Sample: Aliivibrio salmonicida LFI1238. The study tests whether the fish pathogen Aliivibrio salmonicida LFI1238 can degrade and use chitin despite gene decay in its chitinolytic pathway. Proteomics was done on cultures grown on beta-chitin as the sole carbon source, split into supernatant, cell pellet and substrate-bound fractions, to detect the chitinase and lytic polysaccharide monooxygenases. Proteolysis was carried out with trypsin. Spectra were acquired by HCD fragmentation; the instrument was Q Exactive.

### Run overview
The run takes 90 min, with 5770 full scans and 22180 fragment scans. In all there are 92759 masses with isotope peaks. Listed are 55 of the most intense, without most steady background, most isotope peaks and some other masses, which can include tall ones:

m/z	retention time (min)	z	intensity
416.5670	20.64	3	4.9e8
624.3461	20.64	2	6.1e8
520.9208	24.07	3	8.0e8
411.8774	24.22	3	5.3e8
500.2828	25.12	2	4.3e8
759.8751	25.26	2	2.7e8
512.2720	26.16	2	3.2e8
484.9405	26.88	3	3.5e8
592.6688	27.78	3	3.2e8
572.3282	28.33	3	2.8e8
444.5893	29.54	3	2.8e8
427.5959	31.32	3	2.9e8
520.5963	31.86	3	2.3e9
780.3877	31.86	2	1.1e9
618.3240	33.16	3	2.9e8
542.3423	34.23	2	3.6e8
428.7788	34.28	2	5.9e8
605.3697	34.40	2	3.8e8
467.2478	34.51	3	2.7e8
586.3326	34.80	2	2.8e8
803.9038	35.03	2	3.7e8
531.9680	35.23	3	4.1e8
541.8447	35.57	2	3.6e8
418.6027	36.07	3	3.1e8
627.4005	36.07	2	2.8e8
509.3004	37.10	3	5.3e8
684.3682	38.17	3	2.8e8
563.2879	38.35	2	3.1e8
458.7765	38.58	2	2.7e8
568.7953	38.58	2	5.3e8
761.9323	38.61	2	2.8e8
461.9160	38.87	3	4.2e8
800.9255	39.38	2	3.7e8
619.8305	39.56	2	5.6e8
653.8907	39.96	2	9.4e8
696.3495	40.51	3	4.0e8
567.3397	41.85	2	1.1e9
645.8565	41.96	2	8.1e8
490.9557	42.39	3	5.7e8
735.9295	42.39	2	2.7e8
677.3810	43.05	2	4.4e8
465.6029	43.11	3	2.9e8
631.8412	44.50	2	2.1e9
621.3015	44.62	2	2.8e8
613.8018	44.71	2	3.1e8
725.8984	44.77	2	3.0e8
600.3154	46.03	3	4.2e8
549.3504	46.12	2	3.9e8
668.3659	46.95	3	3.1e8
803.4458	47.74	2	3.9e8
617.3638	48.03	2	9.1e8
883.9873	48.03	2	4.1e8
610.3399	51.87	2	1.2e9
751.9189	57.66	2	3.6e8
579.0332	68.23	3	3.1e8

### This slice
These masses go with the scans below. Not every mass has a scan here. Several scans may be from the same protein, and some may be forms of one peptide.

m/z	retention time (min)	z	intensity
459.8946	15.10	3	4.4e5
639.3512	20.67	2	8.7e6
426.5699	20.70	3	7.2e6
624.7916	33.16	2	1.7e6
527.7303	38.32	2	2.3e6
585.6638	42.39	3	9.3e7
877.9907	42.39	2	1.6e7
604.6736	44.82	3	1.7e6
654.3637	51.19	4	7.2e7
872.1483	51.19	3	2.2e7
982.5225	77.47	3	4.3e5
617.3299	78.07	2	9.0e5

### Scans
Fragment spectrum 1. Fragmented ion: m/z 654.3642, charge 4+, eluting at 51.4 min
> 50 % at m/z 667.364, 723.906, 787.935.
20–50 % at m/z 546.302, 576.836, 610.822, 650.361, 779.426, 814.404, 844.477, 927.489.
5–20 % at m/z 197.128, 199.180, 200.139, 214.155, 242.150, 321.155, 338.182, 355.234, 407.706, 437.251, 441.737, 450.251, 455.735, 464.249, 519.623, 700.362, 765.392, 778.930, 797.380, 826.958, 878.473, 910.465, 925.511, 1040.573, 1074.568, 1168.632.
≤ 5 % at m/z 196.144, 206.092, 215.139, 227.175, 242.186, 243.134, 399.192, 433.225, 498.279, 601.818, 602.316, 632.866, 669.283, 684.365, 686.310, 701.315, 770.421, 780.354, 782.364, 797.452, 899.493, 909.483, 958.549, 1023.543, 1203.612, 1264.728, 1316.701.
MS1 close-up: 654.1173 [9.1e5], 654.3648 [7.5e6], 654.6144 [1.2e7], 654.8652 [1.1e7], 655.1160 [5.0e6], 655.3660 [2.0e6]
Interpretation: IKGNTGENLLQLLEGRLDNVVYR (almost certain)
From: Small ribosomal subunit protein uS4 (rpsD, B6EPU8)
Assigned peaks: int(LL-CO) = 199.180 | int(LQ-CO) = 214.155 | int(LE-CO) = 215.139 | int(LL) = 227.175 | int(LQ) = 242.150 | b(2)+ = 242.186 | int(LE) = 243.134 | y(2)-NH3+ = 321.155 | y(2)+ = 338.182 | int(LLQ) = 355.234 | b(8)-NH3++ = 399.192 | b(8)++ = 407.706 | y(3)+ = 437.251 | b(9)-NH3++ = 455.735 | b(9)++ = 464.249 | y(9)++ = 546.302 | y(10)-H2O++ = 601.818 | y(10)-H2O++ 13C = 602.316 | y(10)++ = 610.822 | y(5)+ = 650.361 | y(11)++ = 667.364 | b(7)+ = 700.362 | y(12)++ = 723.906 | y(6)+ = 765.392 | y(13)-H2O++ = 778.930 | y(13)-NH3++ = 779.426 | y(13)++ = 787.935 | b(8)-NH3+ = 797.380 | b(8)+ = 814.404 | y(14)++ = 844.477 | y(7)+ = 878.473 | a(9)+ = 899.493 | b(9)-H2O+ = 909.483 | b(9)-NH3+ = 910.465 | b(9)+ = 927.489 | b(10)-NH3+ = 1023.543 | b(10)+ = 1040.573 | y(9)-NH3+ = 1074.568 | b(11)+ = 1168.632 | y(10)-NH3+ = 1203.612 | y(11)-NH3+ = 1316.701

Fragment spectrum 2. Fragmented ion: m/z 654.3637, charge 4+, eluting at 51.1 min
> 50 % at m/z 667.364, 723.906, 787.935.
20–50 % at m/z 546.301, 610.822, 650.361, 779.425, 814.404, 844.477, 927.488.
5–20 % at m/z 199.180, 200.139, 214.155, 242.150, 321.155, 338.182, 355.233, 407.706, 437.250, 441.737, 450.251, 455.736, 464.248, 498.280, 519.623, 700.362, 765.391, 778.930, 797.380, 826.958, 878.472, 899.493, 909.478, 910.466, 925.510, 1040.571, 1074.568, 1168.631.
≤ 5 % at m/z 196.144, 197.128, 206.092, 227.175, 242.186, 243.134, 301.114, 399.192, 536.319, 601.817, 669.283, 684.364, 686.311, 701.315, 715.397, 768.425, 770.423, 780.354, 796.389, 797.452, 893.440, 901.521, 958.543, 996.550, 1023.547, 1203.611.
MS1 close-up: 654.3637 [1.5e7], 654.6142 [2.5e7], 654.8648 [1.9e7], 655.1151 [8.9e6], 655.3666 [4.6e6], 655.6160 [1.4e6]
Same precursor as scan 1 and at about the same time. Shared peaks include scan 1's y(6)+, y(7)+, y(9)++, y(10)++, y(11)++, y(12)++, y(13)++ and y(14)++.
Interpretation: IKGNTGENLLQLLEGRLDNVVYR (almost certain)
From: Small ribosomal subunit protein uS4 (rpsD, B6EPU8)
Assigned peaks: int(LL-CO) = 199.180 | int(LQ-CO) = 214.155 | int(LL) = 227.175 | int(LQ) = 242.150 | b(2)+ = 242.186 | int(LE) = 243.134 | int(GEN) = 301.114 | y(2)-NH3+ = 321.155 | y(2)+ = 338.182 | int(LLQ) = 355.233 | b(8)-NH3++ = 399.192 | b(8)++ = 407.706 | y(3)+ = 437.250 | b(9)-NH3++ = 455.736 | b(9)++ = 464.248 | y(4)+ = 536.319 | y(9)++ = 546.301 | y(10)-H2O++ = 601.817 | y(10)++ = 610.822 | y(5)+ = 650.361 | y(11)++ = 667.364 | b(7)+ = 700.362 | y(12)-NH3++ = 715.397 | y(12)++ = 723.906 | y(6)+ = 765.391 | y(13)-H2O++ = 778.930 | y(13)-NH3++ = 779.425 | y(13)++ = 787.935 | b(8)-H2O+ = 796.389 | b(8)-NH3+ = 797.380 | b(8)+ = 814.404 | y(14)++ = 844.477 | y(7)+ = 878.472 | a(9)+ = 899.493 | b(9)-H2O+ = 909.478 | b(9)-NH3+ = 910.466 | b(9)+ = 927.488 | b(10)-NH3+ = 1023.547 | b(10)+ = 1040.571 | y(9)-NH3+ = 1074.568 | b(11)+ = 1168.631 | y(10)-NH3+ = 1203.611

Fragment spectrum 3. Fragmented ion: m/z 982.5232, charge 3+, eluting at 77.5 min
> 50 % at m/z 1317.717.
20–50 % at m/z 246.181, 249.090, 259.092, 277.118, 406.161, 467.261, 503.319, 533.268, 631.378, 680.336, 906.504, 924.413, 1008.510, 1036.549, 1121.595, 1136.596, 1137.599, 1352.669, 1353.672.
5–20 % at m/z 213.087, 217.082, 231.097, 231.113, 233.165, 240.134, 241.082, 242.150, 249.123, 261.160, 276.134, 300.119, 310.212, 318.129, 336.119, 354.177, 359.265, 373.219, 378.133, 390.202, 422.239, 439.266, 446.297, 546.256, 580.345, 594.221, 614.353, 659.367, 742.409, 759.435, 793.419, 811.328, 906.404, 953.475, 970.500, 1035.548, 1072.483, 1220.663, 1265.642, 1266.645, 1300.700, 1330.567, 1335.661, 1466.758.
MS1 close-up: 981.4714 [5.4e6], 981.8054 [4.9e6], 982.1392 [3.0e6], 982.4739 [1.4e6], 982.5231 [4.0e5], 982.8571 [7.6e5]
Interpretation: AGGPALLFENPIGYDIPVLTNLFGTAER (highly likely)
From: 3-octaprenyl-4-hydroxybenzoate carboxy-lyase (ubiD, B6EPA8)
Assigned peaks: int(IPV) = 310.212 | int(GYD) = 336.119 | b(5)+ = 354.177 | int(LFE) = 390.202 | a(6)+ = 439.266 | b(6)+ = 467.261 | y(5)+ = 533.268 | int(PIGYD) = 546.256 | b(7)+ = 580.345 | y(12)++ = 659.367 | y(6)+ = 680.336 | y(7)+ = 793.419 | b(10)-NH3+ = 953.475 | b(10)+ = 970.500 | y(9)+ = 1008.510 | y(19)-H2O++ = 1036.549 | y(10)+ = 1121.595 | y(11)+ = 1220.663 | y(12)-NH3+ = 1300.700 | y(12)+ = 1317.717
Likely also present: M(ox)TESFAQLFEEFLSETEFQQGSIVK (3+), giving y(2)+ = 246.181 | b(2)+ = 249.090 | y(3)+ = 359.265 | b(3)+ = 378.133 | y(4)+ = 446.297 | y(5)+ = 503.319 | y(6)+ = 631.378 | y(7)+ = 759.435 | b(7)+ = 811.328 | y(8)+ = 906.504 | b(8)+ = 924.413 | y(9)+ = 1035.548 | y(10)+ = 1136.596 | y(11)+ = 1265.642 | y(12)+ = 1352.669

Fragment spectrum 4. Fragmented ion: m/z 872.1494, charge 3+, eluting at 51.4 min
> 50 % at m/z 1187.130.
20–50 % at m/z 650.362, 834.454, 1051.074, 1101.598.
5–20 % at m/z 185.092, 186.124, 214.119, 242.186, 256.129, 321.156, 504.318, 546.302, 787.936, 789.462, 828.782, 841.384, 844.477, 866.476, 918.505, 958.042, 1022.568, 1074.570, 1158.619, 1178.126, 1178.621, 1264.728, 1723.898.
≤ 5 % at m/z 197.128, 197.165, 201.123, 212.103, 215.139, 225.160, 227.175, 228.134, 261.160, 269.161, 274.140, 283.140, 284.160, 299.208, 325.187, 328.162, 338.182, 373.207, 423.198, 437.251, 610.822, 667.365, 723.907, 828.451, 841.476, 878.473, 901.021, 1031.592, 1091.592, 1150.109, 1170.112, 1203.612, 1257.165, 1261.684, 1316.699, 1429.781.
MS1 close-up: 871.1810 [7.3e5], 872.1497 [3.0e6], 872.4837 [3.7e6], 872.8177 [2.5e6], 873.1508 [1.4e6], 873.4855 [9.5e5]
Same neutral mass as scan 2, in a different charge state and at about the same time. Shared peaks include that scan's y(5)+, y(7)+, y(9)++, y(10)++, y(11)++, y(12)++, y(13)++ and y(14)++.
Interpretation: IKGNTGENLLQLLEGRLDNVVYR (almost certain)
From: Small ribosomal subunit protein uS4 (rpsD, B6EPU8)
Assigned peaks: int(KG) = 186.124 | int(NV) = 214.119 | b(2)-NH3+ = 225.160 | int(LL) = 227.175 | int(NL) = 228.134 | b(2)+ = 242.186 | b(3)+ = 299.208 | y(2)-NH3+ = 321.156 | y(2)+ = 338.182 | y(3)+ = 437.251 | y(9)++ = 546.302 | y(10)++ = 610.822 | y(5)+ = 650.362 | y(11)++ = 667.365 | y(12)++ = 723.907 | y(13)++ = 787.936 | y(22)+++ = 834.454 | y(14)++ = 844.477 | p-NH3+++ = 866.476 | y(7)+ = 878.473 | y(15)++ = 901.021 | y(16)++ = 958.042 | y(17)++ = 1022.568 | y(18)++ = 1051.074 | y(9)-NH3+ = 1074.570 | y(9)+ = 1091.592 | y(19)++ = 1101.598 | y(20)-NH3++ = 1150.109 | y(20)++ = 1158.619 | y(21)-H2O++ = 1178.126 | y(21)-NH3++ = 1178.621 | y(21)++ = 1187.130 | y(10)-NH3+ = 1203.612 | y(11)-NH3+ = 1316.699 | y(12)-NH3+ = 1429.781

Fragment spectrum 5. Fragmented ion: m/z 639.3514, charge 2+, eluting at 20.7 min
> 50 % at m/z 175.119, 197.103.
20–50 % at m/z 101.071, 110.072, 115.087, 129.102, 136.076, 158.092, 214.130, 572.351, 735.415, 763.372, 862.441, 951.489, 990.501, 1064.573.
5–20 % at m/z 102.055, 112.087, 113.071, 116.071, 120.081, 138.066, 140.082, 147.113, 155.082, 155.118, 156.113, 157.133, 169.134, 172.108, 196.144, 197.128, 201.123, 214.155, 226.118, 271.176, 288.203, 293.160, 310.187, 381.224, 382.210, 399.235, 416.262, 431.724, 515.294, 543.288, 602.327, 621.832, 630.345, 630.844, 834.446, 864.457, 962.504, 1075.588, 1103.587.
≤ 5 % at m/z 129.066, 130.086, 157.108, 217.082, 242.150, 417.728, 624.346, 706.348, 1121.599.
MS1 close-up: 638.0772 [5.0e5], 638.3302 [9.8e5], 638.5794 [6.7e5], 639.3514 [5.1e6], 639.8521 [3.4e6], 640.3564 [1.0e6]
Interpretation: GRLSEYGVQLR (almost certain)
From: Small ribosomal subunit protein uS4 (rpsD, B6EPU8)
Assigned peaks: immonium Q = 101.071 | immonium E = 102.055 | immonium R-NH3 = 112.087 | immonium Y = 136.076 | y(1)-H2O+ = 157.108 | y(1)-NH3+ = 158.092 | y(1)+ = 175.119 | b(2)-NH3+ = 197.103 | int(LS) = 201.123 | b(2)+ = 214.130 | int(QL-CO) = 214.155 | int(SE) = 217.082 | int(QL) = 242.150 | y(2)-NH3+ = 271.176 | y(2)+ = 288.203 | b(3)-NH3+ = 310.187 | y(3)-NH3+ = 399.235 | y(3)+ = 416.262 | b(8)++ = 431.724 | a(5)+ = 515.294 | b(5)+ = 543.288 | y(5)+ = 572.351 | y(10)-NH3++ = 602.327 | p-H2O++ = 630.345 | p-NH3++ = 630.844 | b(6)+ = 706.348 | y(6)+ = 735.415 | b(7)+ = 763.372 | a(8)+ = 834.446 | b(8)+ = 862.441 | y(7)+ = 864.457 | y(8)+ = 951.489 | a(9)+ = 962.504 | b(9)+ = 990.501 | y(9)+ = 1064.573 | a(10)+ = 1075.588 | b(10)+ = 1103.587

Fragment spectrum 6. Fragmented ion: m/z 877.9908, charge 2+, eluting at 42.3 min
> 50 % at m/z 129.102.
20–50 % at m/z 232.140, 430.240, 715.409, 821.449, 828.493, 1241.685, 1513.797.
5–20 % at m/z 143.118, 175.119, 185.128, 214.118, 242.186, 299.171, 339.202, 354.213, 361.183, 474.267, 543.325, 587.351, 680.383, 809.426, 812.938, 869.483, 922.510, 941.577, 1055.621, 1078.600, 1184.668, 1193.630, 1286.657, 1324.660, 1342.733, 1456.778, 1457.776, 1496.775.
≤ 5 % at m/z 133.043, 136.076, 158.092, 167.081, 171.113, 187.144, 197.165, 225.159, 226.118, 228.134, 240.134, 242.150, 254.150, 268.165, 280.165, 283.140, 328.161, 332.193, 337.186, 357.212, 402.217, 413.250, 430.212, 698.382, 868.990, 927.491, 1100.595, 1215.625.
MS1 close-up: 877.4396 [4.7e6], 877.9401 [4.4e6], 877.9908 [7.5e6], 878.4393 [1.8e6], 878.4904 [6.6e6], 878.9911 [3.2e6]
Interpretation: IKGNTGENLLQLLEGR (almost certain)
From: Small ribosomal subunit protein uS4 (rpsD, B6EPU8)
Assigned peaks: y(1)-NH3+ = 158.092 | y(1)+ = 175.119 | b(2)-NH3+ = 225.159 | int(NL) = 228.134 | y(2)+ = 232.140 | b(2)+ = 242.186 | y(3)+ = 361.183 | b(4)+ = 413.250 | y(4)+ = 474.267 | y(5)+ = 587.351 | y(6)-NH3+ = 698.382 | y(6)+ = 715.409 | y(15)-NH3++ = 812.938 | y(15)++ = 821.449 | y(7)+ = 828.493 | p-H2O++ = 868.990 | p-NH3++ = 869.483 | b(9)+ = 927.491 | y(8)+ = 941.577 | y(9)+ = 1055.621 | y(10)+ = 1184.668 | y(11)+ = 1241.685 | y(12)+ = 1342.733 | y(13)+ = 1456.778 | y(13)+ 13C = 1457.776 | y(14)-NH3+ = 1496.775 | y(14)+ = 1513.797
Likely also present: AGLGMMDGVLEHIPSAR (2+), giving b(3)+ = 242.150 | b(4)+ = 299.171 | b(5)+ = 430.212 | y(4)+ = 430.240 | y(5)+ = 543.325 | y(6)+ = 680.383 | y(7)+ = 809.426 | y(8)+ = 922.510 | y(10)+ = 1078.600 | y(11)+ = 1193.630 | y(12)+ = 1324.660

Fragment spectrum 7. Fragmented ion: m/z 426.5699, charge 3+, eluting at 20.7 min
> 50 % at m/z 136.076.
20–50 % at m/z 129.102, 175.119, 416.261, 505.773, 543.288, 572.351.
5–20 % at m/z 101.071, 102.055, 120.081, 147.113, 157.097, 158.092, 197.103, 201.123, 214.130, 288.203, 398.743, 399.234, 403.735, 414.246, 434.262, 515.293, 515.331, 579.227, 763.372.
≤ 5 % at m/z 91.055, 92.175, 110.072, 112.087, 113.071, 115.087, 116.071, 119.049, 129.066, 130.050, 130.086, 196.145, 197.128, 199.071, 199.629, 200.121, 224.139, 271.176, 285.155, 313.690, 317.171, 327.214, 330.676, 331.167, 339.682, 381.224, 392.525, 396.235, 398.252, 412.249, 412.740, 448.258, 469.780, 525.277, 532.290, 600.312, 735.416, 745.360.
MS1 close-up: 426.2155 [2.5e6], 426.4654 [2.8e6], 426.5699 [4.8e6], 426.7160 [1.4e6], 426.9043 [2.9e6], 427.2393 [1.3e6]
Same neutral mass as scan 5, at another charge and at about the same time. Shared peaks include scan 5's b(2)+, b(5)+, b(7)+, y(1)+, y(2)+, y(3)+, y(5)+ and y(6)+.
Interpretation: GRLSEYGVQLR (almost certain)
From: Small ribosomal subunit protein uS4 (rpsD, B6EPU8)
Assigned peaks: immonium Q = 101.071 | immonium E = 102.055 | immonium R-NH3 = 112.087 | int(GV-CO) = 129.102 | immonium Y = 136.076 | int(GV) = 157.097 | y(1)-NH3+ = 158.092 | y(1)+ = 175.119 | b(2)-NH3+ = 197.103 | y(3)-NH3++ = 200.121 | int(LS) = 201.123 | b(2)+ = 214.130 | y(2)-NH3+ = 271.176 | int(GVQ) = 285.155 | y(2)+ = 288.203 | b(3)+ = 327.214 | b(4)-H2O+ = 396.235 | y(3)-H2O+ = 398.252 | y(3)-NH3+ = 399.234 | b(4)+ = 414.246 | y(3)+ = 416.261 | a(5)+ = 515.293 | y(4)+ = 515.331 | b(5)-H2O+ = 525.277 | b(5)+ = 543.288 | y(5)+ = 572.351 | y(6)+ = 735.416 | b(7)-H2O+ = 745.360 | b(7)+ = 763.372

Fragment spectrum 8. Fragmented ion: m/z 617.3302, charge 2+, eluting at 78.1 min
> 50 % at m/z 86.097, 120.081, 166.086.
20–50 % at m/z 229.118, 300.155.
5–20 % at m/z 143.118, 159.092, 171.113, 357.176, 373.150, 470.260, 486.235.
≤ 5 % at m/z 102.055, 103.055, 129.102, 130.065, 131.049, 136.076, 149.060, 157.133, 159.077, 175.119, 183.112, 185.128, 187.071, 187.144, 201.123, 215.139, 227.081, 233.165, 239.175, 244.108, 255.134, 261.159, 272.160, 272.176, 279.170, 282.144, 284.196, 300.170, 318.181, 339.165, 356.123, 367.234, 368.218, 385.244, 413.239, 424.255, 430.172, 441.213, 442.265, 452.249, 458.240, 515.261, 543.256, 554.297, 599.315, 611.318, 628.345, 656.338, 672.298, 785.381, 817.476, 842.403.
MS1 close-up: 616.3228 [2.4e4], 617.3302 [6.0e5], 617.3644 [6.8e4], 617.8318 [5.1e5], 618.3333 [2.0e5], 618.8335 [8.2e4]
Interpretation: IDAIWGELGIF (almost certain)
From: 3-octaprenyl-4-hydroxybenzoate carboxy-lyase (ubiD, B6EPA8)
Assigned peaks: immonium L/I = 86.097 | immonium E = 102.055 | immonium F = 120.081 | int(LG-CO) = 143.118 | int(AI-CO) = 157.133 | int(DA-CO) = 159.077 | immonium W = 159.092 | y(1)+ = 166.086 | int(LG) = 171.113 | int(AI) = 185.128 | int(DA) = 187.071 | a(2)+ = 201.123 | b(2)+ = 229.118 | int(WG) = 244.108 | y(2)-H2O+ = 261.159 | a(3)+ = 272.160 | int(IW-CO) = 272.176 | y(2)+ = 279.170 | b(3)-H2O+ = 282.144 | int(LGI) = 284.196 | b(3)+ = 300.155 | int(IW) = 300.170 | y(3)-H2O+ = 318.181 | int(GELG) = 357.176 | int(WGE) = 373.150 | a(4)+ = 385.244 | b(4)+ = 413.239 | int(DAIW) = 486.235 | b(5)+ = 599.315 | a(6)+ = 628.345 | b(6)+ = 656.338 | b(7)+ = 785.381

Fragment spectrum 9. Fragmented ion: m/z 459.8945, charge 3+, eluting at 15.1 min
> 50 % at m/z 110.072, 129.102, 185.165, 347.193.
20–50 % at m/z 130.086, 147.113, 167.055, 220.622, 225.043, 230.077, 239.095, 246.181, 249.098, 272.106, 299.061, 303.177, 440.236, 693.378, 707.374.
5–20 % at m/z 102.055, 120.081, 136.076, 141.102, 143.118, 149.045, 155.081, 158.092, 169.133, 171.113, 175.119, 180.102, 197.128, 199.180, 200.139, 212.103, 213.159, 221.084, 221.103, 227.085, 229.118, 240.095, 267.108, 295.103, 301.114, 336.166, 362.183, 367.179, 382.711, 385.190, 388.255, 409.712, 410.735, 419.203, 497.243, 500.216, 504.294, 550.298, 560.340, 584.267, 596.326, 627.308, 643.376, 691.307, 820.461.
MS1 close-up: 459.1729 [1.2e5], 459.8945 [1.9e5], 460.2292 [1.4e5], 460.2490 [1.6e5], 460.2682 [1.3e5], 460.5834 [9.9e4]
Interpretation: C(pyrocam)KIDNAPGVHGAR (more likely than not)
From: Small ribosomal subunit protein uS4 (rpsD, B6EPU8), if the peptide is right
Assigned peaks: immonium H = 110.072 | y(1)-NH3+ = 158.092 | y(1)+ = 175.119 | y(4)++ = 220.622 | b(2)+ = 272.106 | int(DNA) = 301.114 | y(3)+ = 303.177 | y(7)++ = 347.193 | b(3)-H2O+ = 367.179 | y(8)++ = 382.711 | b(3)+ = 385.190 | y(4)+ = 440.236 | y(10)++ = 497.243 | b(4)+ = 500.216 | y(6)+ = 596.326 | y(7)+ = 693.378

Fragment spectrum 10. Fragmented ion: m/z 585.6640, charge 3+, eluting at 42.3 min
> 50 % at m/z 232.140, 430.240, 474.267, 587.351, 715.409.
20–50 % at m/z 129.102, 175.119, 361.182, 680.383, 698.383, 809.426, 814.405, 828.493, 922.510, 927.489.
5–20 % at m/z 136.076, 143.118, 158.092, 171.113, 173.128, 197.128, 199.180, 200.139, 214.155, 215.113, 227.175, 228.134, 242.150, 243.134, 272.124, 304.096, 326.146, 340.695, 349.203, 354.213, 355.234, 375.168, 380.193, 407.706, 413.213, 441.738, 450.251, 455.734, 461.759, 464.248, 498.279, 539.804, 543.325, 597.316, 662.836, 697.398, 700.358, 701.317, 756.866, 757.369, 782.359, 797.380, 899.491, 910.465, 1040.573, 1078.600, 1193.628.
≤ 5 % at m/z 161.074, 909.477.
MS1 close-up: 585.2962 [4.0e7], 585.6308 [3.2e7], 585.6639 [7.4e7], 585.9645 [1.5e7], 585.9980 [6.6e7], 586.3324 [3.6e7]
The same neutral mass as scan 6, at another charge and at about the same time. Shared peaks include that scan's b(9)+, y(1)+, y(2)+, y(3)+, y(4)+, y(5)+, y(6)+ and y(7)+.
Interpretation: IKGNTGENLLQLLEGR (almost certain)
From: Small ribosomal subunit protein uS4 (rpsD, B6EPU8)
Assigned peaks: y(1)-NH3+ = 158.092 | y(1)+ = 175.119 | int(LL-CO) = 199.180 | int(NL-CO) = 200.139 | y(2)-NH3+ = 215.113 | int(LL) = 227.175 | int(NL) = 228.134 | y(2)+ = 232.140 | int(LE) = 243.134 | y(6)-H2O++ = 349.203 | int(LLQ) = 355.234 | y(3)+ = 361.182 | b(8)++ = 407.706 | b(9)-NH3++ = 455.734 | b(9)++ = 464.248 | y(4)+ = 474.267 | y(5)+ = 587.351 | y(6)-H2O+ = 697.398 | y(6)-NH3+ = 698.383 | b(7)+ = 700.358 | y(6)+ = 715.409 | b(8)-NH3+ = 797.380 | b(8)+ = 814.405 | y(7)+ = 828.493 | a(9)+ = 899.491 | b(9)-H2O+ = 909.477 | b(9)-NH3+ = 910.465 | b(9)+ = 927.489 | b(10)+ = 1040.573
Likely also present: AGLGMMDGVLEHIPSAR (3+), giving b(3)+ = 242.150 | y(4)+ = 430.240 | y(5)+ = 543.325 | y(6)+ = 680.383 | y(7)+ = 809.426 | y(8)+ = 922.510 | y(10)+ = 1078.600 | y(11)+ = 1193.628

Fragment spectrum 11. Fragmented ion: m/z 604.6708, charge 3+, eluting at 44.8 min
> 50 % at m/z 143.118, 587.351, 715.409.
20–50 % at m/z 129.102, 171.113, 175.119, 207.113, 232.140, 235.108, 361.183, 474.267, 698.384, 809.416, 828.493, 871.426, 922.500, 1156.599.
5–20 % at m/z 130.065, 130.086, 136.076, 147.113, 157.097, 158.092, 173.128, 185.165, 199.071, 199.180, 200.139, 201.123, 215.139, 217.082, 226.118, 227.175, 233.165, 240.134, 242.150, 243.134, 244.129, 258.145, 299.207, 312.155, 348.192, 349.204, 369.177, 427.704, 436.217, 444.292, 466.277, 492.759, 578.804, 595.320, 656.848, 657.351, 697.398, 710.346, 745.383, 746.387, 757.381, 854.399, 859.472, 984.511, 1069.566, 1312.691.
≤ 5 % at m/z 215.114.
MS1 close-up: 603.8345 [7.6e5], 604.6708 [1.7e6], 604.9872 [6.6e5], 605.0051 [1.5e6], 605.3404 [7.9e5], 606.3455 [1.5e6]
Against scan 10, this peptide measures about 57.02 Da heavier. Recurring here: that scan's y(1)+, y(2)+, y(3)+, y(4)+, y(5)+, y(6)+ and y(7)+. Shifted by that mass, divided by the ion's charge: scan 10's b(7)+ to 757.381, b(8)+ to 871.426, b(8)++ to 436.217, b(9)+ to 984.511, b(9)++ to 492.759.
Interpretation: (cam)-IKGNTGENLLQLLEGR (more likely than not); alternatively IK(cam)GNTGENLLQLLEGR (less likely)
The site of the modification is ambiguous.
From: Small ribosomal subunit protein uS4 (rpsD, B6EPU8)
Assigned peaks (first sequence): a(1)+ = 143.118 | y(1)-NH3+ = 158.092 | b(1)+ = 171.113 | y(1)+ = 175.119 | int(LL-CO) = 199.180 | y(2)-NH3+ = 215.114 | int(LE-CO) = 215.139 | int(LL) = 227.175 | y(2)+ = 232.140 | int(LQ) = 242.150 | int(LE) = 243.134 | b(2)+ = 299.207 | y(6)-H2O++ = 349.204 | y(3)+ = 361.183 | b(8)-NH3++ = 427.704 | b(8)++ = 436.217 | y(4)+ = 474.267 | b(9)++ = 492.759 | y(5)+ = 587.351 | y(6)-H2O+ = 697.398 | y(6)-NH3+ = 698.384 | y(6)+ = 715.409 | b(7)+ = 757.381 | y(7)+ = 828.493 | b(8)-NH3+ = 854.399 | b(8)+ = 871.426 | b(9)+ = 984.511

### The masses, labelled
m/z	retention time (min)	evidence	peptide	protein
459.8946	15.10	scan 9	C(pyrocam)KIDNAPGVHGAR (uncertain)	rpsD, if the peptide is right
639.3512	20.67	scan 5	GRLSEYGVQLR	rpsD
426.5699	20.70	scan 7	GRLSEYGVQLR	rpsD
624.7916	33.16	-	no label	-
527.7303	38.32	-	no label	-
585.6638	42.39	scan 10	IKGNTGENLLQLLEGR	rpsD
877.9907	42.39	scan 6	IKGNTGENLLQLLEGR	rpsD
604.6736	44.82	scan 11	(cam)-IKGNTGENLLQLLEGR (site uncertain)	rpsD
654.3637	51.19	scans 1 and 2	IKGNTGENLLQLLEGRLDNVVYR	rpsD
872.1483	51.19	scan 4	IKGNTGENLLQLLEGRLDNVVYR	rpsD
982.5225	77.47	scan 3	AGGPALLFENPIGYDIPVLTNLFGTAER	ubiD
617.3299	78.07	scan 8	IDAIWGELGIF	ubiD

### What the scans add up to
- Scans 1, 2, 4, 5, 6, 7, 10 and 11: 3 peptides of Small ribosomal subunit protein uS4 (rpsD, B6EPU8). These scans cover residues 46-56 and 82-104 of its 206 residues. Scan 9 may belong here too.
- Scans 3 and 8: 2 peptides of 3-octaprenyl-4-hydroxybenzoate carboxy-lyase (ubiD, B6EPA8). These scans cover residues 42-69 and 603-613 of its 613 residues.